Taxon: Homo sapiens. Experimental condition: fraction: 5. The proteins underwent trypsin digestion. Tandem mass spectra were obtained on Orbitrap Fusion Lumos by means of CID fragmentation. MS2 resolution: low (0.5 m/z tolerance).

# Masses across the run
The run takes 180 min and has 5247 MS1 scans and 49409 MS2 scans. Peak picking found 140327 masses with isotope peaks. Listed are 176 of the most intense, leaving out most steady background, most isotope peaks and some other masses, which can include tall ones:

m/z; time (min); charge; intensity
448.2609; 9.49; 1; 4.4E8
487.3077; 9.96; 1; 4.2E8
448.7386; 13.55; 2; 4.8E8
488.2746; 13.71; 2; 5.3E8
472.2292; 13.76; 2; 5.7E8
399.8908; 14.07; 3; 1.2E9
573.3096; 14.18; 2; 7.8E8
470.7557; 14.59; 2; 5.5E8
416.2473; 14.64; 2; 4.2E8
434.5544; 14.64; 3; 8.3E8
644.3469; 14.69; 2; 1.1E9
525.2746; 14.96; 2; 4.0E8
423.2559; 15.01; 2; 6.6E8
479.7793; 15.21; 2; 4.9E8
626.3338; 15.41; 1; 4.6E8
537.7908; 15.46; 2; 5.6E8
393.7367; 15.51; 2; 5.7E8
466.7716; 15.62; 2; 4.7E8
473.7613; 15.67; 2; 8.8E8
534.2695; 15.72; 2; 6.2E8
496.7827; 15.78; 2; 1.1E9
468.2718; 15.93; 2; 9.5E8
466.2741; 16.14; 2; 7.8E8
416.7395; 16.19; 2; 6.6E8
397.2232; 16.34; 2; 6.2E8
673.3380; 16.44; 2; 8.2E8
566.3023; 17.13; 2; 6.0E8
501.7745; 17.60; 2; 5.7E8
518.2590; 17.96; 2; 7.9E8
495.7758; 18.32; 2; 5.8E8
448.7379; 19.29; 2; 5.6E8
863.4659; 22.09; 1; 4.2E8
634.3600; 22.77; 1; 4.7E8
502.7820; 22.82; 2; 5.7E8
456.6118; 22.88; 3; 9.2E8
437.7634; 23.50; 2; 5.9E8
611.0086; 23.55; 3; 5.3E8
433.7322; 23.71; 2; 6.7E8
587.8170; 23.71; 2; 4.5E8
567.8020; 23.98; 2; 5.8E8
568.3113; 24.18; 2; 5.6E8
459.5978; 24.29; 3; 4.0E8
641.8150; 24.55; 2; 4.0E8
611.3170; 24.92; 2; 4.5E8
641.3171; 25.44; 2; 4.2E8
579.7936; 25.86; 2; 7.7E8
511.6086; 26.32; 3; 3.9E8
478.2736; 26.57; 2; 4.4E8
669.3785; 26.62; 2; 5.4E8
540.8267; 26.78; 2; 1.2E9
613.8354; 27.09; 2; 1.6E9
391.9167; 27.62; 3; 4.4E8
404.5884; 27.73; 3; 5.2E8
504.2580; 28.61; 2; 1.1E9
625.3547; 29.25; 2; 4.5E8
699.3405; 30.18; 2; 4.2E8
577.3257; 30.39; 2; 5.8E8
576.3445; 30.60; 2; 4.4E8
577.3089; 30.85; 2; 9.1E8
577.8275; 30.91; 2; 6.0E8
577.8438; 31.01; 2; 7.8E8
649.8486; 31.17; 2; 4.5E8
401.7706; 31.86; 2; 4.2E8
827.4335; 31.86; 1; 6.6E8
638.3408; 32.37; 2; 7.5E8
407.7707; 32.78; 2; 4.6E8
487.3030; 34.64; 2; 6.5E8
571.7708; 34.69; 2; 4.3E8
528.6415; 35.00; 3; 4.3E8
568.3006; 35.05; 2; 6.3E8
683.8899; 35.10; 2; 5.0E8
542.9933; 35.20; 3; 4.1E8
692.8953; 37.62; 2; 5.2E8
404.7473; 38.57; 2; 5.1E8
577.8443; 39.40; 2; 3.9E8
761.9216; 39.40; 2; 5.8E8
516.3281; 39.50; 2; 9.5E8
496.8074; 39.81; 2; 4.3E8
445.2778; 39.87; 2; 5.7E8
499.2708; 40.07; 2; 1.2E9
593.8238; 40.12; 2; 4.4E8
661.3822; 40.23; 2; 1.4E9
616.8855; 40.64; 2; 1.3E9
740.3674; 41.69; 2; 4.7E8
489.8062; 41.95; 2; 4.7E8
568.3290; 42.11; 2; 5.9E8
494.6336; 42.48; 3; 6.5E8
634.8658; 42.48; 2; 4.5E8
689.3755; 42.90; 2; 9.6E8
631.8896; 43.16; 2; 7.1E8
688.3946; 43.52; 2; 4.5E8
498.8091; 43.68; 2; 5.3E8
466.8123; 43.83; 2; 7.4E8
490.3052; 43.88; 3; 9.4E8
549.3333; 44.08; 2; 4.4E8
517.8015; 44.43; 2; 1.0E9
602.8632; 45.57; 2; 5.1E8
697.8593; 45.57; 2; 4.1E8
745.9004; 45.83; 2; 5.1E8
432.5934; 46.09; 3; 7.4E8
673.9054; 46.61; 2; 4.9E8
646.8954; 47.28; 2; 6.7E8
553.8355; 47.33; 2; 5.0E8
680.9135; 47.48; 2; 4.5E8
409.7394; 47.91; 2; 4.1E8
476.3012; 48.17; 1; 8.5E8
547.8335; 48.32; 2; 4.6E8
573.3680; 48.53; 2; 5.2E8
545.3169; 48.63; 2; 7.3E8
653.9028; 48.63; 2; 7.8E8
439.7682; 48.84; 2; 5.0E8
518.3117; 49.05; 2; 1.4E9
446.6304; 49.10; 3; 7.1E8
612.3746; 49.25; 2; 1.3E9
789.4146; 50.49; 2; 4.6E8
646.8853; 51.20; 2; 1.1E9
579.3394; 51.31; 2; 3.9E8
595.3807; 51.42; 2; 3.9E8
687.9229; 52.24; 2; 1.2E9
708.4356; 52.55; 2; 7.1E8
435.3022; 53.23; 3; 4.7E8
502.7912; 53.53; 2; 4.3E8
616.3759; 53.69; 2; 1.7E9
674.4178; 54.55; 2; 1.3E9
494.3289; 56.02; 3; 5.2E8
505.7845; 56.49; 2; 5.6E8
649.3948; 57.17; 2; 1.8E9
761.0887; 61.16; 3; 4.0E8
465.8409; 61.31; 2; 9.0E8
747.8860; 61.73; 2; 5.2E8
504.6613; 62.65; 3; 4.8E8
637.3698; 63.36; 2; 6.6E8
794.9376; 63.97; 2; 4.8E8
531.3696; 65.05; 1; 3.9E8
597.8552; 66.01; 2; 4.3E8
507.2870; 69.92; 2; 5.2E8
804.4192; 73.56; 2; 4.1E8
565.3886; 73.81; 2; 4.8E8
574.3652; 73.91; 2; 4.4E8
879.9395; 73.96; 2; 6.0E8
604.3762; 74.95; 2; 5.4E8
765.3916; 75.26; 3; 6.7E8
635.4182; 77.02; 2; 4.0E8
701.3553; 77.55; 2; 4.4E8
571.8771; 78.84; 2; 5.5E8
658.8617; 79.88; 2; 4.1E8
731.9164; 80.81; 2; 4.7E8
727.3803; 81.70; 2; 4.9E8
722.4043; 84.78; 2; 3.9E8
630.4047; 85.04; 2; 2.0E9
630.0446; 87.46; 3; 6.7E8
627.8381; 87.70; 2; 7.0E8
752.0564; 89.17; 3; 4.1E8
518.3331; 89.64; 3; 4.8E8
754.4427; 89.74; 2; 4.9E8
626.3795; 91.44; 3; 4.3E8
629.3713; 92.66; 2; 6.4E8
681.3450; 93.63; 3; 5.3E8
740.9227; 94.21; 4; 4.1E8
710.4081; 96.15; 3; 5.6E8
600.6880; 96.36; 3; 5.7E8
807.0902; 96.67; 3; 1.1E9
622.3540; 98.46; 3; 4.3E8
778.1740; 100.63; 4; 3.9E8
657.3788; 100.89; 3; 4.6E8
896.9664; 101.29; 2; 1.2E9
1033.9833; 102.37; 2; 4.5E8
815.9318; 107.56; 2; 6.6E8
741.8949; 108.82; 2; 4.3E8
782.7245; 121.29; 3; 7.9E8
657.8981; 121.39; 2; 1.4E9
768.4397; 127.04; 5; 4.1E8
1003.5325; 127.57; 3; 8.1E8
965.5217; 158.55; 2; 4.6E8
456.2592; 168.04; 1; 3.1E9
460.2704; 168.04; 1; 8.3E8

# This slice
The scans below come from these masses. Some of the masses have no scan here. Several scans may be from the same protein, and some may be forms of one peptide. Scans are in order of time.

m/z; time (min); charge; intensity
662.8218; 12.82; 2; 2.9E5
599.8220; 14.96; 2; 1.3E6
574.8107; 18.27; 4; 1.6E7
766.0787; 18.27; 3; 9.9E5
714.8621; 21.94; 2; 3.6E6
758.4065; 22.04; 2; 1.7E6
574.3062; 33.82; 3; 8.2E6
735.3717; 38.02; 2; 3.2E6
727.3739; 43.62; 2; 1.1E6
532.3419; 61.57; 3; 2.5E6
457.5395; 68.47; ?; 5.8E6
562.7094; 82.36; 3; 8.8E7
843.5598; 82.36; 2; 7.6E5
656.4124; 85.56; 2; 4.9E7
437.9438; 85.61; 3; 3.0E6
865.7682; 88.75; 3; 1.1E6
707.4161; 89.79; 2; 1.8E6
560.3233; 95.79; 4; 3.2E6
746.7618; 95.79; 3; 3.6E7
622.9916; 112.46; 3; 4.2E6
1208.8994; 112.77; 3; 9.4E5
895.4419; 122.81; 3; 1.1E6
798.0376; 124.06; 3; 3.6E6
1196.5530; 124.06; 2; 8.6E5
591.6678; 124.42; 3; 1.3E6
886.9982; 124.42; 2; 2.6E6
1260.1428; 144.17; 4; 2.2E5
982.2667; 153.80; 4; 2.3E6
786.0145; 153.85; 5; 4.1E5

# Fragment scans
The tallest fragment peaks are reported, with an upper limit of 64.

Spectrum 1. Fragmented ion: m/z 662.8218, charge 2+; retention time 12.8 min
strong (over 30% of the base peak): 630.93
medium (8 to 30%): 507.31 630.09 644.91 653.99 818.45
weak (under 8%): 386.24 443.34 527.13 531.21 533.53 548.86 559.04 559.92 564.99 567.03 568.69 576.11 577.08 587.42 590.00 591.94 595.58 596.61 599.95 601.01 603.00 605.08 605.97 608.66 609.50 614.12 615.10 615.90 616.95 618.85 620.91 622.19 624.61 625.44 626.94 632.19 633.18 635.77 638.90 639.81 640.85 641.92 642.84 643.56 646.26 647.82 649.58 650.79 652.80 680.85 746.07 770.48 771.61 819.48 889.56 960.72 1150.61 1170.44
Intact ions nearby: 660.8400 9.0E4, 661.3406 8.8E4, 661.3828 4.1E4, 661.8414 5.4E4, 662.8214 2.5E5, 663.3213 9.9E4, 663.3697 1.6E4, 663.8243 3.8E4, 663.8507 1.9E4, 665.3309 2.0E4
Peak identities: [(507.31, "y4"), (614.12, "b4-H2O"), (615.10, "b4-H2O iso1"), (622.19, "y5"), (632.19, "b4"), (633.18, "b4 iso1"), (653.99, "precursor-H2O²⁺"), (818.45, "b6"), (819.48, "b6 iso1")]
Putative peptide: [+229.1629]-ATETADAM[+15.9949]NR
Probability correct: 0.99
Lower-ranked matches: none
From: Myosin-9 (MYH9, P35579)

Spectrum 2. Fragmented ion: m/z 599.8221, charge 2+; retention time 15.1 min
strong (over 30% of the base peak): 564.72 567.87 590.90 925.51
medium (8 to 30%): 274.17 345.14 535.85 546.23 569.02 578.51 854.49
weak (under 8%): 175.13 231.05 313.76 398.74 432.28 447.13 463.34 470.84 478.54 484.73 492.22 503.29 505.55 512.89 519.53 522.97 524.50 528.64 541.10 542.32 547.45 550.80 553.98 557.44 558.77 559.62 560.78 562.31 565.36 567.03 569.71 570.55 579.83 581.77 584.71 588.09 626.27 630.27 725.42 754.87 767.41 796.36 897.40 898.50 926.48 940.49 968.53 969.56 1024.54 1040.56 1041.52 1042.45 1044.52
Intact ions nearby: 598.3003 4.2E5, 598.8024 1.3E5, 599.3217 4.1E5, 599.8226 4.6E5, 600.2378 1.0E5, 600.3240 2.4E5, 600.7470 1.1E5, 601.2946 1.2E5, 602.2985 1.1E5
Peak identities: [(175.13, "y1"), (274.17, "y2"), (345.14, "b1"), (432.28, "b2"), (590.90, "precursor-H2O²⁺"), (626.27, "b4"), (630.27, "y6"), (725.42, "b5"), (767.41, "y7"), (796.36, "b6"), (854.49, "y8"), (925.51, "b7"), (926.48, "b7 iso1"), (1024.54, "b8")]
Putative peptide: [+229.1629]-DSHGVAQ[+0.9840]VR
Probability correct: 0.99
Lower-ranked matches: none
From: Small ribosomal subunit protein uS15 (RPS13, P62277)

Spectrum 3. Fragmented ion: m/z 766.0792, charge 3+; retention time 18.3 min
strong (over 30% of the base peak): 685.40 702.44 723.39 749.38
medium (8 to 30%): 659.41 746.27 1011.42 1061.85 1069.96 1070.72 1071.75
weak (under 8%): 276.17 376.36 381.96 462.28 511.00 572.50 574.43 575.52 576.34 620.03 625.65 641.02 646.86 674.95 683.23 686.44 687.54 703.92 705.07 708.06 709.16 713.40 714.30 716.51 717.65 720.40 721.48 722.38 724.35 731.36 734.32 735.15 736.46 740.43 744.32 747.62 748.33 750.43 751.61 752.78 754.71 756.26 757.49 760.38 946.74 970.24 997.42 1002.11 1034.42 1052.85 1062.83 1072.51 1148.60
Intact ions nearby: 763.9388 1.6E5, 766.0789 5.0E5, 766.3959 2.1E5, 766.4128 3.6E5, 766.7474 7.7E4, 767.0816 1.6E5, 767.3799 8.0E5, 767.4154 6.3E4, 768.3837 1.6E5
Peak identities: [(276.17, "y2"), (574.43, "b6²⁺"), (575.52, "y7²⁺"), (946.74, "b10²⁺"), (1011.42, "b11²⁺"), (1061.85, "b12²⁺")]
Putative peptide: [+229.1629]-EK[+229.1629]QSSEEEEK[+229.1629]ETR
Probability correct: 0.90
Lower-ranked matches: none
From: Zinc transporter SLC39A7 (SLC39A7, Q92504)

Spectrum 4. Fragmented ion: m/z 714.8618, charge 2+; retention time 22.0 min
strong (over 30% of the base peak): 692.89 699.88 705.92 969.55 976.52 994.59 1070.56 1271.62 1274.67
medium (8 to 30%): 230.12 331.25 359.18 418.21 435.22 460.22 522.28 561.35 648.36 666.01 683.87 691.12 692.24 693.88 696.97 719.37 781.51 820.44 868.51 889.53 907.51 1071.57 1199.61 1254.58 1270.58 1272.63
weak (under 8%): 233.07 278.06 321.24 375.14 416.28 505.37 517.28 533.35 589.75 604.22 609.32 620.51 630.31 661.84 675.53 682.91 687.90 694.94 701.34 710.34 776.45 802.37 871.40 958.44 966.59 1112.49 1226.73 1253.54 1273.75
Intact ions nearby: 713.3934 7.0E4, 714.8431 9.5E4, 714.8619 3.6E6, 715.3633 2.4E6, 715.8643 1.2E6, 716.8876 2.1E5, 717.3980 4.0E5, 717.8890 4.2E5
Peak identities: [(321.24, "y2-NH3"), (331.25, "a1"), (359.18, "b1"), (418.21, "y3-NH3"), (435.22, "y3"), (460.22, "b2"), (505.37, "y4-NH3"), (522.28, "y4"), (533.35, "a3"), (561.35, "b3"), (609.32, "y5"), (620.51, "a4"), (630.31, "b4-H2O"), (648.36, "b4"), (701.34, "b5-H2O"), (705.92, "precursor-H2O²⁺"), (710.34, "y6"), (719.37, "b5"), (781.51, "y7"), (802.37, "b6-H2O"), (820.44, "b6"), (868.51, "y8"), (889.53, "b7-H2O"), (907.51, "b7"), (966.59, "a8"), (969.55, "y9"), (976.52, "b8-H2O"), (994.59, "b8"), (1070.56, "y10"), (1071.57, "y10 iso1"), (1226.73, "a10"), (1254.58, "b10")]
Putative peptide: [+229.1629]-ETTSATSSPYR
Probability correct: 0.99
Lower-ranked matches: none
From: Hypoxia-inducible factor 1-alpha (HIF1A, Q16665)

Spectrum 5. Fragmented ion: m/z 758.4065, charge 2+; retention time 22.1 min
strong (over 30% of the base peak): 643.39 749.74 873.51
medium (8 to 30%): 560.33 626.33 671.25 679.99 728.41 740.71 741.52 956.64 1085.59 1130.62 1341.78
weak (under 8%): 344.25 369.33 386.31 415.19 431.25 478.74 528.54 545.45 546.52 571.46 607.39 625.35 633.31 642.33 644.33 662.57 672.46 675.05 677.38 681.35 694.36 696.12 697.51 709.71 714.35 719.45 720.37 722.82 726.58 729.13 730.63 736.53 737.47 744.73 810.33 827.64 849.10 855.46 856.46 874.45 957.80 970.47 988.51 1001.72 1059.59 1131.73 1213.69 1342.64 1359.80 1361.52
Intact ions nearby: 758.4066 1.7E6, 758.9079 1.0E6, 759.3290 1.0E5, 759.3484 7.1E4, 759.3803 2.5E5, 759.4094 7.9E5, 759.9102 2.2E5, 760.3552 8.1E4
Peak identities: [(386.31, "b1"), (431.25, "y3"), (528.54, "b3"), (560.33, "y4"), (607.39, "b9²⁺"), (626.33, "b4-NH3"), (643.39, "b4"), (644.33, "b4 iso1"), (671.25, "b10²⁺ or y5-H2O"), (714.35, "b5"), (749.74, "precursor-H2O²⁺"), (873.51, "y7"), (874.45, "y7 iso1"), (956.64, "b7"), (957.80, "b7 iso1"), (970.47, "y8-H2O"), (1059.59, "y9"), (1085.59, "b8"), (1130.62, "y10"), (1131.73, "y10 iso1"), (1213.69, "b9"), (1341.78, "b10"), (1342.64, "b10 iso1")]
Putative peptide: [+229.1629]-RAADALEEQQR
Probability correct: 0.99
Lower-ranked matches: none
From: Nuclear mitotic apparatus protein 1 (NUMA1, Q14980)

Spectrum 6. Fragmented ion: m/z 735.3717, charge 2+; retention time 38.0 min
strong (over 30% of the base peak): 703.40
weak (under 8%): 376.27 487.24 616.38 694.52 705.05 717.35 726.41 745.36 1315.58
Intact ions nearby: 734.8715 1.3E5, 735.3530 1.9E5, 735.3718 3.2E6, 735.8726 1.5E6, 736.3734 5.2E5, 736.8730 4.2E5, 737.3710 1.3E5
Peak identities: [(376.27, "y1"), (487.24, "b2"), (616.38, "b3"), (726.41, "precursor-H2O²⁺"), (745.36, "b4")]
Putative peptide: [+229.1629]-QEEEM[+15.9949]MAK[+229.1629]
Probability correct: 0.45
Lower-ranked matches: [+229.1629]-QEEEMM[+15.9949]AK[+229.1629] (0.45)
From: Myosin-9 (MYH9, P35579)

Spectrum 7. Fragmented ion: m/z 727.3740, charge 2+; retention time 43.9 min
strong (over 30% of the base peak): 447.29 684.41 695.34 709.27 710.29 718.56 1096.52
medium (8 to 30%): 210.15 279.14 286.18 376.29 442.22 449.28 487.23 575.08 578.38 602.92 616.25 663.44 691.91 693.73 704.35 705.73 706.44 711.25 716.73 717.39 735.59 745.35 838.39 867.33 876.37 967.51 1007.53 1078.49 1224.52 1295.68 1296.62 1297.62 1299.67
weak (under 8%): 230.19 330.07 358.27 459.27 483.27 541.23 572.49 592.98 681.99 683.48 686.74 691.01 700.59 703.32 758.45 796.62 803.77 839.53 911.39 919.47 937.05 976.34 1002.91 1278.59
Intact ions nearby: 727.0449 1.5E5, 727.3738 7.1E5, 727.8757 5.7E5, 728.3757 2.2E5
Peak identities: [(376.29, "y1"), (447.29, "y2"), (459.27, "a2"), (487.23, "b2"), (578.38, "y3"), (616.25, "b3"), (709.27, "y4"), (717.39, "a4"), (718.56, "precursor-H2O²⁺"), (745.35, "b4"), (838.39, "y5"), (839.53, "y5 iso1"), (876.37, "b5"), (967.51, "y6"), (1007.53, "b6"), (1078.49, "b7"), (1096.52, "y7")]
Putative peptide: [+229.1629]-QEEEMMAK[+229.1629]
Probability correct: 0.99
Lower-ranked matches: none
From: Myosin-9 (MYH9, P35579)

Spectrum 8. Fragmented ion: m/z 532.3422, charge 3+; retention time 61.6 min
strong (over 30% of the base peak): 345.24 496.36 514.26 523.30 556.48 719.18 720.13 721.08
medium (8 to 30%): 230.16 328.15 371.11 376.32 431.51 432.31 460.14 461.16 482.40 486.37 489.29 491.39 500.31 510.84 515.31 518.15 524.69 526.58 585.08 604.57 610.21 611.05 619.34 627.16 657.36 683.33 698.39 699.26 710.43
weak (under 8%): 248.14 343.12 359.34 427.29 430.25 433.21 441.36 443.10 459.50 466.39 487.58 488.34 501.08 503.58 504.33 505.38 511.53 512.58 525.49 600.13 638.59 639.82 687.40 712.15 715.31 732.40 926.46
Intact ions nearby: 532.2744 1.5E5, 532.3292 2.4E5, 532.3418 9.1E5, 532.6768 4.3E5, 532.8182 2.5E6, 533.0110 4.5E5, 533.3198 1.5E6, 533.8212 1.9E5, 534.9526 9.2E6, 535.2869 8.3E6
Peak identities: [(343.12, "b1"), (359.34, "y1-NH3"), (376.32, "y1"), (432.31, "b3²⁺"), (491.39, "y2"), (496.36, "b4²⁺"), (526.58, "precursor-H2O³⁺"), (604.57, "y3"), (627.16, "y6²⁺"), (732.40, "y4")]
Putative peptide: [+229.1629]-LK[+229.1629]YQIDK[+229.1629]
Probability correct: 0.98
Lower-ranked matches: none
From: Neuroguidin (NGDN, Q8NEJ9)

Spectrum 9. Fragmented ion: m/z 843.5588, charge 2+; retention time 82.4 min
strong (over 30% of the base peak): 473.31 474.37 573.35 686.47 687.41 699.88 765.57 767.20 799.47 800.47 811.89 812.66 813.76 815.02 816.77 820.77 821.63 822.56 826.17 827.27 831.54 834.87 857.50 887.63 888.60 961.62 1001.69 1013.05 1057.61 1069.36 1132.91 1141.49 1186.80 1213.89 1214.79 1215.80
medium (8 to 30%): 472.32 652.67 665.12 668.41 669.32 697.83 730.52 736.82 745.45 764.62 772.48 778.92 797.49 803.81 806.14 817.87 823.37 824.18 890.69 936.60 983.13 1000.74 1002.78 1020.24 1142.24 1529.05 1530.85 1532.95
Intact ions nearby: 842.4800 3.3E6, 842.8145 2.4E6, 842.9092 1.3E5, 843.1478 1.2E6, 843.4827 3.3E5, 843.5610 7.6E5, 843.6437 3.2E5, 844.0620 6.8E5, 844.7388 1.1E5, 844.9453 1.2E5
Peak identities: [(472.32, "b2"), (473.31, "y2"), (573.35, "b3"), (668.41, "b4-H2O"), (686.47, "b4"), (799.47, "b5"), (800.47, "b5 iso1"), (812.66, "y3-H2O"), (813.76, "y3-H2O iso1"), (834.87, "precursor-H2O²⁺"), (887.63, "y4"), (1000.74, "y5"), (1213.89, "b7"), (1214.79, "y7"), (1215.80, "y7 iso1")]
Putative peptide: [+229.1629]-ELTLLGK[+229.1629]PK[+229.1629]
Probability correct: 0.99
Lower-ranked matches: none
From: Transcription factor A, mitochondrial (TFAM, Q00059)

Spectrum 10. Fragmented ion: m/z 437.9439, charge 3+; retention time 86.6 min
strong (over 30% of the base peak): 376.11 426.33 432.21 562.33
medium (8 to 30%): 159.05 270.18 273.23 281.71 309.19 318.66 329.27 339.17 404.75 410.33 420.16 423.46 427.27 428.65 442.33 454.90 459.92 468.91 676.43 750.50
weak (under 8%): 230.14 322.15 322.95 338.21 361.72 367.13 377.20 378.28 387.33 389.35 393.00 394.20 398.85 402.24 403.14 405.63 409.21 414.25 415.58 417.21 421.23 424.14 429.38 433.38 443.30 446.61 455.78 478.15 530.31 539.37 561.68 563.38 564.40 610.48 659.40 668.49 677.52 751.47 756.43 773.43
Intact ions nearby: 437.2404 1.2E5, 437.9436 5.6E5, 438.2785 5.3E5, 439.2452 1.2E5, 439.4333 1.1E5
Peak identities: [(159.05, "imm(W)"), (270.18, "b3²⁺"), (281.71, "y2²⁺"), (318.66, "b4²⁺"), (329.27, "b1"), (376.11, "b5²⁺ or y1"), (387.33, "y4²⁺"), (432.21, "precursor-H2O³⁺"), (442.33, "b2"), (443.30, "b2 iso1"), (459.92, "b6-H2O²⁺"), (468.91, "b6²⁺"), (539.37, "b3"), (562.33, "y2"), (563.38, "y2 iso1"), (659.40, "y3-NH3"), (676.43, "y3"), (677.52, "y3 iso1"), (750.50, "b5"), (751.47, "b5 iso1"), (773.43, "y4")]
Putative peptide: [+229.1629]-VLPPNWK[+229.1629]
Probability correct: 0.99
Lower-ranked matches: none
From: Small ribosomal subunit protein uS15 (RPS13, P62277) (or a close relative)

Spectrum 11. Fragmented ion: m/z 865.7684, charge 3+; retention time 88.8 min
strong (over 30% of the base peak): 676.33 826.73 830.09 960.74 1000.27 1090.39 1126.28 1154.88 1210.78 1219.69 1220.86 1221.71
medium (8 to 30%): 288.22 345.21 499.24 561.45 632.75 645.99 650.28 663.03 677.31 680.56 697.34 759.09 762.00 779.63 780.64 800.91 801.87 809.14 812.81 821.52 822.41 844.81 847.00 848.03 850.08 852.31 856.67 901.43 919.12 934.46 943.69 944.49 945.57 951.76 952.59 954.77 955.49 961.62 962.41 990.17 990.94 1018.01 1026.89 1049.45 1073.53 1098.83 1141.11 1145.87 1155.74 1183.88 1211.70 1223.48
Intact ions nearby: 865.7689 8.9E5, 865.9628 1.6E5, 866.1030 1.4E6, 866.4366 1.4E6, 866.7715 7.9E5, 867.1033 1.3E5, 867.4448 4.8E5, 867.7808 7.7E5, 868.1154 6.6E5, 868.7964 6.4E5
Peak identities: [(288.22, "y2"), (345.21, "b1"), (561.45, "b3"), (676.33, "b4"), (677.31, "b4 iso1"), (697.34, "b8²⁺"), (762.00, "b9²⁺"), (780.64, "y12²⁺"), (826.73, "b10²⁺"), (830.09, "y13²⁺"), (919.12, "b12²⁺"), (944.49, "y9"), (945.57, "y9 iso1"), (954.77, "b13²⁺"), (960.74, "y15²⁺"), (990.17, "b14²⁺"), (1018.01, "y16²⁺"), (1073.53, "y10"), (1090.39, "b16²⁺"), (1126.28, "y18²⁺"), (1154.88, "b17²⁺")]
Putative peptide: [+229.1629]-DSEDFNVK[+229.1629]EEANAAAEEIR
Probability correct: 0.99
Lower-ranked matches: none
From: tRNA pseudouridine(38/39) synthase (PUS3, Q9BZE2)

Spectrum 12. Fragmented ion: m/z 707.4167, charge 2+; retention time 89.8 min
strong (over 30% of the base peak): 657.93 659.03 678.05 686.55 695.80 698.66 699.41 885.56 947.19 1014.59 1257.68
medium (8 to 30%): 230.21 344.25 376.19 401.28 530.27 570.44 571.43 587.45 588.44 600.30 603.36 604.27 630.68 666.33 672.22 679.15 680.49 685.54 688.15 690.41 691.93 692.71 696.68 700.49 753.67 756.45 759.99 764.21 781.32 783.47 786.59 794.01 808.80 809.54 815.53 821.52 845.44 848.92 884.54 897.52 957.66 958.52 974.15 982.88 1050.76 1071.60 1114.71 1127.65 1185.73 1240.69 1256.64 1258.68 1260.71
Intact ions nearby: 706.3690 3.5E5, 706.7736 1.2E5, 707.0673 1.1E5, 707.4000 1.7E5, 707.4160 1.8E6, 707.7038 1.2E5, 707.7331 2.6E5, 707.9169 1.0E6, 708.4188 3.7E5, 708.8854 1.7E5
Peak identities: [(344.25, "b1"), (401.28, "y3"), (530.27, "y4"), (570.44, "b3"), (680.49, "b4-H2O"), (698.66, "precursor-H2O²⁺"), (884.54, "b6"), (957.66, "y8")]
Putative peptide: [+229.1629]-NLLQGEELLR
Probability correct: 0.90
Lower-ranked matches: none
From: Hypoxia-inducible factor 1-alpha (HIF1A, Q16665)

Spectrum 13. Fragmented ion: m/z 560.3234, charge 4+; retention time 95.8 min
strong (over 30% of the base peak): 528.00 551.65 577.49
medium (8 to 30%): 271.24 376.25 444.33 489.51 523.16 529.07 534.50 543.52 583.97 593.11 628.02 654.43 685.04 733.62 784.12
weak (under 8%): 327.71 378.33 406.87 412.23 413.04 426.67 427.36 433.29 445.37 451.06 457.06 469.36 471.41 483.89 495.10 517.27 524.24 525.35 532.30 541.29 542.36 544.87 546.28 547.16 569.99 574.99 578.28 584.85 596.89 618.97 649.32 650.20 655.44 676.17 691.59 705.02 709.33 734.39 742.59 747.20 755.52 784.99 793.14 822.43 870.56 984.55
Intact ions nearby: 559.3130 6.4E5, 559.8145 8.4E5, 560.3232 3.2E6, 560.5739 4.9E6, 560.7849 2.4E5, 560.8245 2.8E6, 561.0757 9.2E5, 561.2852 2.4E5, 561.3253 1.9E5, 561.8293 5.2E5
Peak identities: [(271.24, "b3²⁺"), (376.25, "y1"), (406.87, "y5²⁺"), (433.29, "y2"), (444.33, "b2"), (445.37, "b2 iso1"), (471.41, "y6²⁺"), (523.16, "y12-H2O³⁺ or b3-H2O"), (528.00, "y7²⁺"), (534.50, "b8-H2O²⁺"), (543.52, "b8²⁺"), (546.28, "y3"), (577.49, "y8²⁺"), (583.97, "b9-H2O²⁺"), (593.11, "b9²⁺"), (628.02, "y9²⁺"), (654.43, "b4"), (655.44, "b4 iso1"), (685.04, "y10²⁺"), (733.62, "y11-H2O²⁺"), (742.59, "y11²⁺"), (755.52, "b5"), (784.12, "y12-H2O²⁺"), (793.14, "y12²⁺")]
Putative peptide: [+229.1629]-TIPLTDNTVIEEHLGK[+229.1629]
Probability correct: 0.99
Lower-ranked matches: none
From: Ribosomal protein uL30-like (RPL7L1, Q6DKI1)

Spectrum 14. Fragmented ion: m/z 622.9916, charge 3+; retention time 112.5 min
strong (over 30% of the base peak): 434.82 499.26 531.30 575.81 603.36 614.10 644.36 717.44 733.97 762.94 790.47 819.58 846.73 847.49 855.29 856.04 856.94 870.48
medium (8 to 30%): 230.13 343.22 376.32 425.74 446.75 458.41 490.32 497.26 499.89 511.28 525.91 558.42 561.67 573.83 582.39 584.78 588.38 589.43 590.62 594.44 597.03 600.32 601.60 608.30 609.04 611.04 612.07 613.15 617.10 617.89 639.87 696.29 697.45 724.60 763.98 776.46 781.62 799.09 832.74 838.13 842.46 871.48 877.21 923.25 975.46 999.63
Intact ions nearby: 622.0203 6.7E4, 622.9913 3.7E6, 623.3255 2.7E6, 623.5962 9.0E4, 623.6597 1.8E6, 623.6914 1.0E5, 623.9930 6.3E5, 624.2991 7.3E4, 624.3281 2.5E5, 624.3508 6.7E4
Peak identities: [(343.22, "b1"), (458.41, "y4"), (499.26, "y8²⁺"), (511.28, "b7²⁺"), (531.30, "b3"), (575.81, "b8²⁺"), (589.43, "y5"), (617.10, "precursor-H2O³⁺"), (639.87, "b9²⁺"), (644.36, "b4"), (696.29, "b10-H2O²⁺"), (717.44, "y6"), (733.97, "b11²⁺"), (762.94, "y13²⁺"), (790.47, "b12²⁺"), (842.46, "a6"), (846.73, "b13²⁺"), (870.48, "b6"), (871.48, "b6 iso1")]
Putative peptide: [+229.1629]-IMGIPEEEQMGLLR with a sodium ion in place of a proton (+21.982 Da) (unlocalised)
Probability correct: 0.90
Lower-ranked matches: none
From: Myosin-9 (MYH9, P35579)

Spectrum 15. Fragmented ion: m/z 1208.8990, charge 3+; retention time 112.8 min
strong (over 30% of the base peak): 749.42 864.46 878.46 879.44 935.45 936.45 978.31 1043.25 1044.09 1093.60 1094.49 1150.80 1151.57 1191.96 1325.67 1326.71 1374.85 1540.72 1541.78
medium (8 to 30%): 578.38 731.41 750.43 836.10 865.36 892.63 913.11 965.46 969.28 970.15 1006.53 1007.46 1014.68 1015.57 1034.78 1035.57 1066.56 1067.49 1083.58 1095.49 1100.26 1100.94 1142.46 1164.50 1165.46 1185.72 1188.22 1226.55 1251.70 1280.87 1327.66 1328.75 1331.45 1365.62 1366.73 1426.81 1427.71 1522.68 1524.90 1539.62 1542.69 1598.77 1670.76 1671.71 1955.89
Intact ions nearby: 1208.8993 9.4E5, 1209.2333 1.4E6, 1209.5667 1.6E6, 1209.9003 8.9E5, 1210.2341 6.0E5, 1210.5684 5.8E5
Peak identities: [(578.38, "y3"), (731.41, "b5"), (749.42, "y5"), (750.43, "y5 iso1"), (836.10, "y15²⁺"), (864.46, "y6"), (865.36, "y6 iso1"), (878.46, "b6"), (879.44, "b6 iso1"), (892.63, "y16²⁺"), (935.45, "y7"), (936.45, "y7 iso1"), (965.46, "b7"), (978.31, "b16²⁺"), (1006.53, "y8"), (1007.46, "y8 iso1"), (1014.68, "y18²⁺"), (1043.25, "y19²⁺"), (1066.56, "b8"), (1067.49, "b8 iso1"), (1093.60, "y9"), (1094.49, "y9 iso1"), (1100.26, "y20²⁺"), (1150.80, "y21²⁺"), (1164.50, "y10"), (1165.46, "y10 iso1"), (1226.55, "b9"), (1251.70, "y11"), (1325.67, "b10"), (1326.71, "b10 iso1"), (1365.62, "y12"), (1366.73, "y12 iso1"), (1426.81, "b11"), (1522.68, "b12-H2O or y14-NH3"), (1539.62, "y14"), (1540.72, "b12"), (1541.78, "b12 iso1"), (1670.76, "y15")]
Putative peptide: [+229.1629]-GSDELFSTC[+57.0215]VTNGPFIMSSNSASAAN[+0.9840]GNDSK[+229.1629]
Probability correct: 0.80
Lower-ranked matches: [+229.1629]-GSDELFSTC[+57.0215]VTNGPFIMSSNSASAANGN[+0.9840]DSK[+229.1629] (0.20)
From: Polypyrimidine tract-binding protein 1 (PTBP1, P26599)

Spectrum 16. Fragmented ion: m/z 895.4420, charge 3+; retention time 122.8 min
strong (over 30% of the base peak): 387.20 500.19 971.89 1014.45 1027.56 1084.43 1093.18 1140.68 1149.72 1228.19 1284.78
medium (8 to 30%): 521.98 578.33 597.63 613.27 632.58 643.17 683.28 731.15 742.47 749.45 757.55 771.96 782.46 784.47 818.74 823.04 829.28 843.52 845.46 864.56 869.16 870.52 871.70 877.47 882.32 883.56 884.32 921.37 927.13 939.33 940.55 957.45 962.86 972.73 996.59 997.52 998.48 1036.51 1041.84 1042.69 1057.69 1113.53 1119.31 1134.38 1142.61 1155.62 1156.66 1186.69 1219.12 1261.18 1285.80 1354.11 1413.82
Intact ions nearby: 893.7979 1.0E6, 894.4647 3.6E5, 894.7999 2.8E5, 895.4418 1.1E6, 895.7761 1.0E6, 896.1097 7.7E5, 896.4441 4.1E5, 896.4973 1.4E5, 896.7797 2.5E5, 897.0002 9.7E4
Peak identities: [(387.20, "y3"), (500.19, "y4"), (613.27, "y5"), (742.47, "y6"), (771.96, "b11²⁺"), (784.47, "b5"), (843.52, "y7"), (864.56, "b13²⁺"), (921.37, "b14²⁺"), (957.45, "y8"), (971.89, "b15²⁺"), (1014.45, "y9"), (1027.56, "b16-H2O²⁺"), (1036.51, "b16²⁺"), (1093.18, "b17²⁺"), (1140.68, "b18-H2O²⁺"), (1142.61, "y10"), (1149.72, "b18²⁺"), (1155.62, "b8"), (1156.66, "b8 iso1"), (1284.78, "b9"), (1285.80, "b9 iso1"), (1413.82, "b10")]
Putative peptide: [+229.1629]-IAQLEEELEEEQGNTELIN[-17.0265]DR
Probability correct: 0.70
Lower-ranked matches: another sequence or form (0.30)
From: Myosin-9 (MYH9, P35579), if the peptide is right

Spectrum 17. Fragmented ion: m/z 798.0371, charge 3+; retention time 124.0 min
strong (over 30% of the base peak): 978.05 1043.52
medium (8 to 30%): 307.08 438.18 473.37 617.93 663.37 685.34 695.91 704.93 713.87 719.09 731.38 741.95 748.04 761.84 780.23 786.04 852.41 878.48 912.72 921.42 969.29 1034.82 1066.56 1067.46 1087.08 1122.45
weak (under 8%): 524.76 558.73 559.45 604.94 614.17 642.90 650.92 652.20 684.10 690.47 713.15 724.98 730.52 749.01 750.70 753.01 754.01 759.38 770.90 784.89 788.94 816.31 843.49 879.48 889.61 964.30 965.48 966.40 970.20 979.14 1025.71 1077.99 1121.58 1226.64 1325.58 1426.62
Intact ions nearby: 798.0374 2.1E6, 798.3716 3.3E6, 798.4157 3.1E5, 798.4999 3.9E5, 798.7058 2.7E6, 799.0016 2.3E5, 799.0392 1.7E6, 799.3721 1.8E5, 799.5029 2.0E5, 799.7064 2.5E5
Peak identities: [(307.08, "y3"), (438.18, "y4"), (663.37, "b10²⁺"), (704.93, "b11-H2O²⁺"), (713.87, "b11²⁺"), (731.38, "b5"), (761.84, "b12-H2O²⁺"), (770.90, "b12²⁺"), (852.41, "y8"), (878.48, "b6"), (879.48, "b6 iso1"), (912.72, "b15-H2O²⁺"), (921.42, "b15²⁺"), (965.48, "b7"), (978.05, "b16²⁺"), (1043.52, "b17²⁺"), (1066.56, "b8"), (1067.46, "y10"), (1077.99, "b18-H2O²⁺"), (1087.08, "b18²⁺"), (1121.58, "b19-H2O²⁺"), (1226.64, "b9"), (1325.58, "b10"), (1426.62, "b11")]
Putative peptide: [+229.1629]-GSDELFSTC[+57.0215]VTNGPFIMSSN
Probability correct: 0.99
Lower-ranked matches: none
From: Polypyrimidine tract-binding protein 1 (PTBP1, P26599)

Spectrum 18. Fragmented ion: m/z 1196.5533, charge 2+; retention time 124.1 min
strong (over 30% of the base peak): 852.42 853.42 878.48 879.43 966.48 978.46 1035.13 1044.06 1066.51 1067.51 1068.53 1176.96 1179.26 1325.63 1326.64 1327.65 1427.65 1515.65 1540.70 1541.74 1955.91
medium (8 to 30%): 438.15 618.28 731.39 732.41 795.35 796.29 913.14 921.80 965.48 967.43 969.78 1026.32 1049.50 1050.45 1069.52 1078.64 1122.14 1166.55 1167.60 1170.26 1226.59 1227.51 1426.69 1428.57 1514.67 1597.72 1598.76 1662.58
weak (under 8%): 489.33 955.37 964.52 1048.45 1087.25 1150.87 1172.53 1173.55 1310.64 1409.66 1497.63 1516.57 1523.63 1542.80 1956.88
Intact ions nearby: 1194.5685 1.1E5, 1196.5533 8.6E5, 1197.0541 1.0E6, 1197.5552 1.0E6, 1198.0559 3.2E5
Same neutral mass as scan 17, at another charge and at about the same time. Recurring here: that scan's b7, b8, b9, b10, b11, y4, y8 and y10.
Peak identities: [(438.15, "y4"), (489.33, "b3"), (618.28, "b4"), (731.39, "b5"), (732.41, "b5 iso1"), (795.35, "y7"), (796.29, "y7 iso1"), (852.42, "y8"), (853.42, "y8 iso1"), (878.48, "b6"), (965.48, "b7"), (966.48, "y9"), (967.43, "y9 iso1"), (1048.45, "b8-H2O"), (1049.50, "y10-H2O or b8-NH3"), (1066.51, "b8"), (1067.51, "y10"), (1068.53, "y10 iso1"), (1166.55, "y11"), (1167.60, "y11 iso1"), (1226.59, "b9"), (1227.51, "b9 iso1"), (1325.63, "b10"), (1326.64, "y12"), (1327.65, "y12 iso1"), (1409.66, "y13-H2O"), (1426.69, "b11"), (1427.65, "y13"), (1428.57, "y13 iso1"), (1497.63, "y14-NH3"), (1514.67, "y14"), (1523.63, "b12-NH3"), (1540.70, "b12"), (1597.72, "b13")]
Putative peptide: [+229.1629]-GSDELFSTC[+57.0215]VTNGPFIMSSN
Probability correct: 0.99
Lower-ranked matches: none
From: Polypyrimidine tract-binding protein 1 (PTBP1, P26599)

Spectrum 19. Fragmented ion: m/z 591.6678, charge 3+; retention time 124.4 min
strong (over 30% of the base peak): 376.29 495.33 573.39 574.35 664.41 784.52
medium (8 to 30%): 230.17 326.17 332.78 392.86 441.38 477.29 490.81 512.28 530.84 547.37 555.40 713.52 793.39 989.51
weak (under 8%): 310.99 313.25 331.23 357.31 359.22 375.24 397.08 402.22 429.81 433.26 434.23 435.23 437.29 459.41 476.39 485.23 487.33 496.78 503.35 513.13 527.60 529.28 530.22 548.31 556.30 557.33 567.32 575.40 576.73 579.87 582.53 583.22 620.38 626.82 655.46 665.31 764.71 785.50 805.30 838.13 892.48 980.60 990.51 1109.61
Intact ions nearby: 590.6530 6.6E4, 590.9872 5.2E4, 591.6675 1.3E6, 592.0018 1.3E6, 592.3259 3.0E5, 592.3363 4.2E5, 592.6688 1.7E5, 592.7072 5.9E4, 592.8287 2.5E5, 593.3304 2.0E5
Peak identities: [(332.78, "y6²⁺"), (392.86, "b5²⁺"), (441.38, "b6²⁺"), (490.81, "b7²⁺"), (495.33, "y9²⁺"), (530.84, "y10²⁺"), (555.40, "b8²⁺"), (567.32, "y5"), (664.41, "y6"), (665.31, "y6 iso1"), (713.52, "b4"), (784.52, "b5"), (785.50, "b5 iso1"), (793.39, "y7"), (892.48, "y8"), (980.60, "b7"), (989.51, "y9"), (990.51, "y9 iso1"), (1109.61, "b8")]
Putative peptide: [+229.1629]-ILAWAPVEPSFSAR
Probability correct: 0.99
Lower-ranked matches: none
From: tRNA pseudouridine(38/39) synthase (PUS3, Q9BZE2)

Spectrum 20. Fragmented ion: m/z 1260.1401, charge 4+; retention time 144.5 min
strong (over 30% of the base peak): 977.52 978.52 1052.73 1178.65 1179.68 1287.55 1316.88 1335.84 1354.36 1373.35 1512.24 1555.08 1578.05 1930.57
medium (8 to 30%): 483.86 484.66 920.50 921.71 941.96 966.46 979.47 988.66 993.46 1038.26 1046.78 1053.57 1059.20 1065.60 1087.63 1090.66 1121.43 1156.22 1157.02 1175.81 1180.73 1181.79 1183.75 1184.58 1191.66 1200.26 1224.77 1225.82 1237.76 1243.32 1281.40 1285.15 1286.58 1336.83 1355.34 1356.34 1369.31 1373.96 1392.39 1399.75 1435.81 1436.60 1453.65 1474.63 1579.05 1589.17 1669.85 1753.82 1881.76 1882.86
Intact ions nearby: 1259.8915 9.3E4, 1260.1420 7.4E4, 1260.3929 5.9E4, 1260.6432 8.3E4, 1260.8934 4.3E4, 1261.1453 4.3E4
Peak identities: [(483.86, "b7²⁺"), (920.50, "y6"), (966.46, "b7"), (977.52, "y7"), (978.52, "y7 iso1"), (1059.20, "y24³⁺"), (1065.60, "b8"), (1090.66, "y8"), (1156.22, "b28³⁺"), (1178.65, "b9"), (1179.68, "b9 iso1"), (1183.75, "b20²⁺"), (1285.15, "y19²⁺"), (1335.84, "y20²⁺"), (1392.39, "y21²⁺"), (1578.05, "b25²⁺"), (1669.85, "y13"), (1881.76, "y15"), (1882.86, "y15 iso1")]
Putative peptide: [+229.1629]-HSNALVDVLPPEADSSIMM[+15.9949]LTSDQK[+229.1629]PDVMYADIGGMDIQK[+229.1629] selected as M+2
Probability correct: 0.70
Lower-ranked matches: [+229.1629]-HSNALVDVLPPEADSSIM[+15.9949]MLTSDQK[+229.1629]PDVMYADIGGMDIQK[+229.1629] selected as M+2 (0.20)
From: 26S proteasome regulatory subunit 6B (PSMC4, P43686)

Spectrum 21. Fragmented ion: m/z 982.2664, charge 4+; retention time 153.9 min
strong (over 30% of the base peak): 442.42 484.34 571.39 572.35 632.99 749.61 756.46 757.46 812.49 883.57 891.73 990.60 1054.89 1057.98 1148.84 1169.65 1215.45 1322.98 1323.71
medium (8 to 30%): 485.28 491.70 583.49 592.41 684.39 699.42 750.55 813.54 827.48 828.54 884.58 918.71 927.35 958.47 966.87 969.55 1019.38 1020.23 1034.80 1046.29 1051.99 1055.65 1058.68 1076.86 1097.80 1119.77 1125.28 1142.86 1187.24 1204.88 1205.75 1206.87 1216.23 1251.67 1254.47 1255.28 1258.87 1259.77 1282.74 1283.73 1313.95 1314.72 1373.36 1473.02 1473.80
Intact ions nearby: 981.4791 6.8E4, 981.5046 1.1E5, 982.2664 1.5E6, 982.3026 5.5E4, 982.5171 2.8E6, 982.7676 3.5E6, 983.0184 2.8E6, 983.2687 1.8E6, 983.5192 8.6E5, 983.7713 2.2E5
Peak identities: [(442.42, "b7²⁺"), (484.34, "y4"), (485.28, "y4 iso1"), (571.39, "y5 or b4"), (684.39, "b5"), (699.42, "y6"), (749.61, "b13²⁺"), (756.46, "y7"), (757.46, "y7 iso1"), (812.49, "b6"), (813.54, "b6 iso1"), (827.48, "y8"), (828.54, "y8 iso1"), (883.57, "b7"), (884.58, "b7 iso1"), (958.47, "y9"), (1019.38, "b19²⁺"), (1054.89, "b20²⁺"), (1204.88, "b24²⁺"), (1215.45, "y26²⁺"), (1254.47, "b25²⁺"), (1258.87, "y27²⁺"), (1282.74, "b11"), (1283.73, "b11 iso1"), (1322.98, "y28²⁺"), (1473.02, "y31²⁺")]
Putative peptide: [+229.1629]-AQAALQAVNSVQSGNLALAASAAAVDAGM[+15.9949]AMAGQSPVLR
Probability correct: 0.75
Lower-ranked matches: [+229.1629]-AQAALQAVNSVQSGNLALAASAAAVDAGMAM[+15.9949]AGQSPVLR (0.10)
From: Polypyrimidine tract-binding protein 1 (PTBP1, P26599)

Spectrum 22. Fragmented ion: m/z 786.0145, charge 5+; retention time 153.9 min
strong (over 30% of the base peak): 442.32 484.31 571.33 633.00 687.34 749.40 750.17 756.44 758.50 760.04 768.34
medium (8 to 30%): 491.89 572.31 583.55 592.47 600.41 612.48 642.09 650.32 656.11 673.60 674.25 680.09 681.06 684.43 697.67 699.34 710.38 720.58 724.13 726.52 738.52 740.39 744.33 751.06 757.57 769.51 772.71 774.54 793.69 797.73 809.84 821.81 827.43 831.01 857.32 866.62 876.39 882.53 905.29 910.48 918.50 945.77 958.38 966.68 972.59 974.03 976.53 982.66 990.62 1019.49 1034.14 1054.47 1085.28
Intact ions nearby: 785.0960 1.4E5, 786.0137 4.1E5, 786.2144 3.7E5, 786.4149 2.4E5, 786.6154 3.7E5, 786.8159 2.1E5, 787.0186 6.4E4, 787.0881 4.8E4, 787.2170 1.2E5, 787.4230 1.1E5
Peak identities: [(484.31, "y4"), (571.33, "y5 or b4"), (684.43, "b5"), (699.34, "y6"), (756.44, "y7"), (757.57, "y7 iso1"), (760.04, "y15²⁺"), (827.43, "y8"), (982.66, "b8")]
Putative peptide: [+229.1629]-AQAALQAVNSVQSGNLALAASAAAVDAGM[+15.9949]AMAGQSPVLR
Probability correct: 0.70
Lower-ranked matches: [+229.1629]-AQAALQAVNSVQSGNLALAASAAAVDAGMAM[+15.9949]AGQSPVLR (0.15)
From: Polypyrimidine tract-binding protein 1 (PTBP1, P26599)

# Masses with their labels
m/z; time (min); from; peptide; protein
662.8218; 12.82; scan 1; [+229.1629]-ATETADAM[+15.9949]NR; MYH9
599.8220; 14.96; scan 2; [+229.1629]-DSHGVAQ[+0.9840]VR; RPS13
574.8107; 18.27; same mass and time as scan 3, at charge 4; [+229.1629]-EK[+229.1629]QSSEEEEK[+229.1629]ETR; SLC39A7
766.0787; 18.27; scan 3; [+229.1629]-EK[+229.1629]QSSEEEEK[+229.1629]ETR; SLC39A7
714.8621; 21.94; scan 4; [+229.1629]-ETTSATSSPYR; HIF1A
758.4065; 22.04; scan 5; [+229.1629]-RAADALEEQQR; NUMA1
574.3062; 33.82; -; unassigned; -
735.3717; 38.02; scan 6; [+229.1629]-QEEEM[+15.9949]MAK[+229.1629] (site uncertain); MYH9
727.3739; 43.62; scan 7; [+229.1629]-QEEEMMAK[+229.1629]; MYH9
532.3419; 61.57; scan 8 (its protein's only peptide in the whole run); [+229.1629]-LK[+229.1629]YQIDK[+229.1629]; NGDN (rests on one peptide)
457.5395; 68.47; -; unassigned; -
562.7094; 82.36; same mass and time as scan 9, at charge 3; [+229.1629]-ELTLLGK[+229.1629]PK[+229.1629]; TFAM
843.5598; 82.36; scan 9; [+229.1629]-ELTLLGK[+229.1629]PK[+229.1629]; TFAM
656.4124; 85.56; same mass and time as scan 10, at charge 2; [+229.1629]-VLPPNWK[+229.1629]; RPS13 (or a close relative)
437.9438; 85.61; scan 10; [+229.1629]-VLPPNWK[+229.1629]; RPS13 (or a close relative)
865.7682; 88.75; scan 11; [+229.1629]-DSEDFNVK[+229.1629]EEANAAAEEIR; PUS3
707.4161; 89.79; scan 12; [+229.1629]-NLLQGEELLR; HIF1A
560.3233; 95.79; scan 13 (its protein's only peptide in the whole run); [+229.1629]-TIPLTDNTVIEEHLGK[+229.1629]; RPL7L1 (rests on one peptide)
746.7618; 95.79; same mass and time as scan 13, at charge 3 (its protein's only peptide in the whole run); [+229.1629]-TIPLTDNTVIEEHLGK[+229.1629]; RPL7L1 (rests on one peptide)
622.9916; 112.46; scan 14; [+229.1629]-IMGIPEEEQMGLLR and a sodium ion in place of a proton (+21.982 Da), position not fixed by the fragments; MYH9
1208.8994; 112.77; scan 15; [+229.1629]-GSDELFSTC[+57.0215]VTNGPFIMSSNSASAAN[+0.9840]GNDSK[+229.1629] (site uncertain); PTBP1
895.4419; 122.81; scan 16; [+229.1629]-IAQLEEELEEEQGNTELIN[-17.0265]DR (uncertain); MYH9, if the peptide is right
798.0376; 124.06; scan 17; [+229.1629]-GSDELFSTC[+57.0215]VTNGPFIMSSN; PTBP1
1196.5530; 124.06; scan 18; [+229.1629]-GSDELFSTC[+57.0215]VTNGPFIMSSN; PTBP1
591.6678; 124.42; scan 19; [+229.1629]-ILAWAPVEPSFSAR; PUS3
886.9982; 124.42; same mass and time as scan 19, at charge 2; [+229.1629]-ILAWAPVEPSFSAR; PUS3
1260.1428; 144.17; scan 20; [+229.1629]-HSNALVDVLPPEADSSIMM[+15.9949]LTSDQK[+229.1629]PDVMYADIGGMDIQK[+229.1629] selected as M+2 (site uncertain); PSMC4
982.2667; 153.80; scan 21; [+229.1629]-AQAALQAVNSVQSGNLALAASAAAVDAGM[+15.9949]AMAGQSPVLR (site uncertain); PTBP1
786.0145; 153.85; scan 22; [+229.1629]-AQAALQAVNSVQSGNLALAASAAAVDAGM[+15.9949]AMAGQSPVLR (site uncertain); PTBP1

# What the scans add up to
- Scans 1, 6, 7 and 14: 3 peptides of Myosin-9 (MYH9, P35579). These scans cover residues 328-341, 843-850 and 1903-1912 of its 1960 residues. Scan 16 may belong here too.
- Scans 2 and 10: 2 peptides of Small ribosomal subunit protein uS15 (RPS13, P62277). These scans cover residues 56-64 and 134-140 of its 151 residues. 1 of the peptides could also come from a close relative.
- Scans 4 and 12: 2 peptides of Hypoxia-inducible factor 1-alpha (HIF1A, Q16665). These scans cover residues 650-660 and 811-820 of its 826 residues.
- Scans 11 and 19: 2 peptides of tRNA pseudouridine(38/39) synthase (PUS3, Q9BZE2). These scans cover residues 141-159 and 174-187 of its 481 residues.
- Scans 15, 17, 18, 21 and 22: 3 peptides of Polypyrimidine tract-binding protein 1 (PTBP1, P26599). These scans cover residues 15-45 and 147-185 of its 557 residues.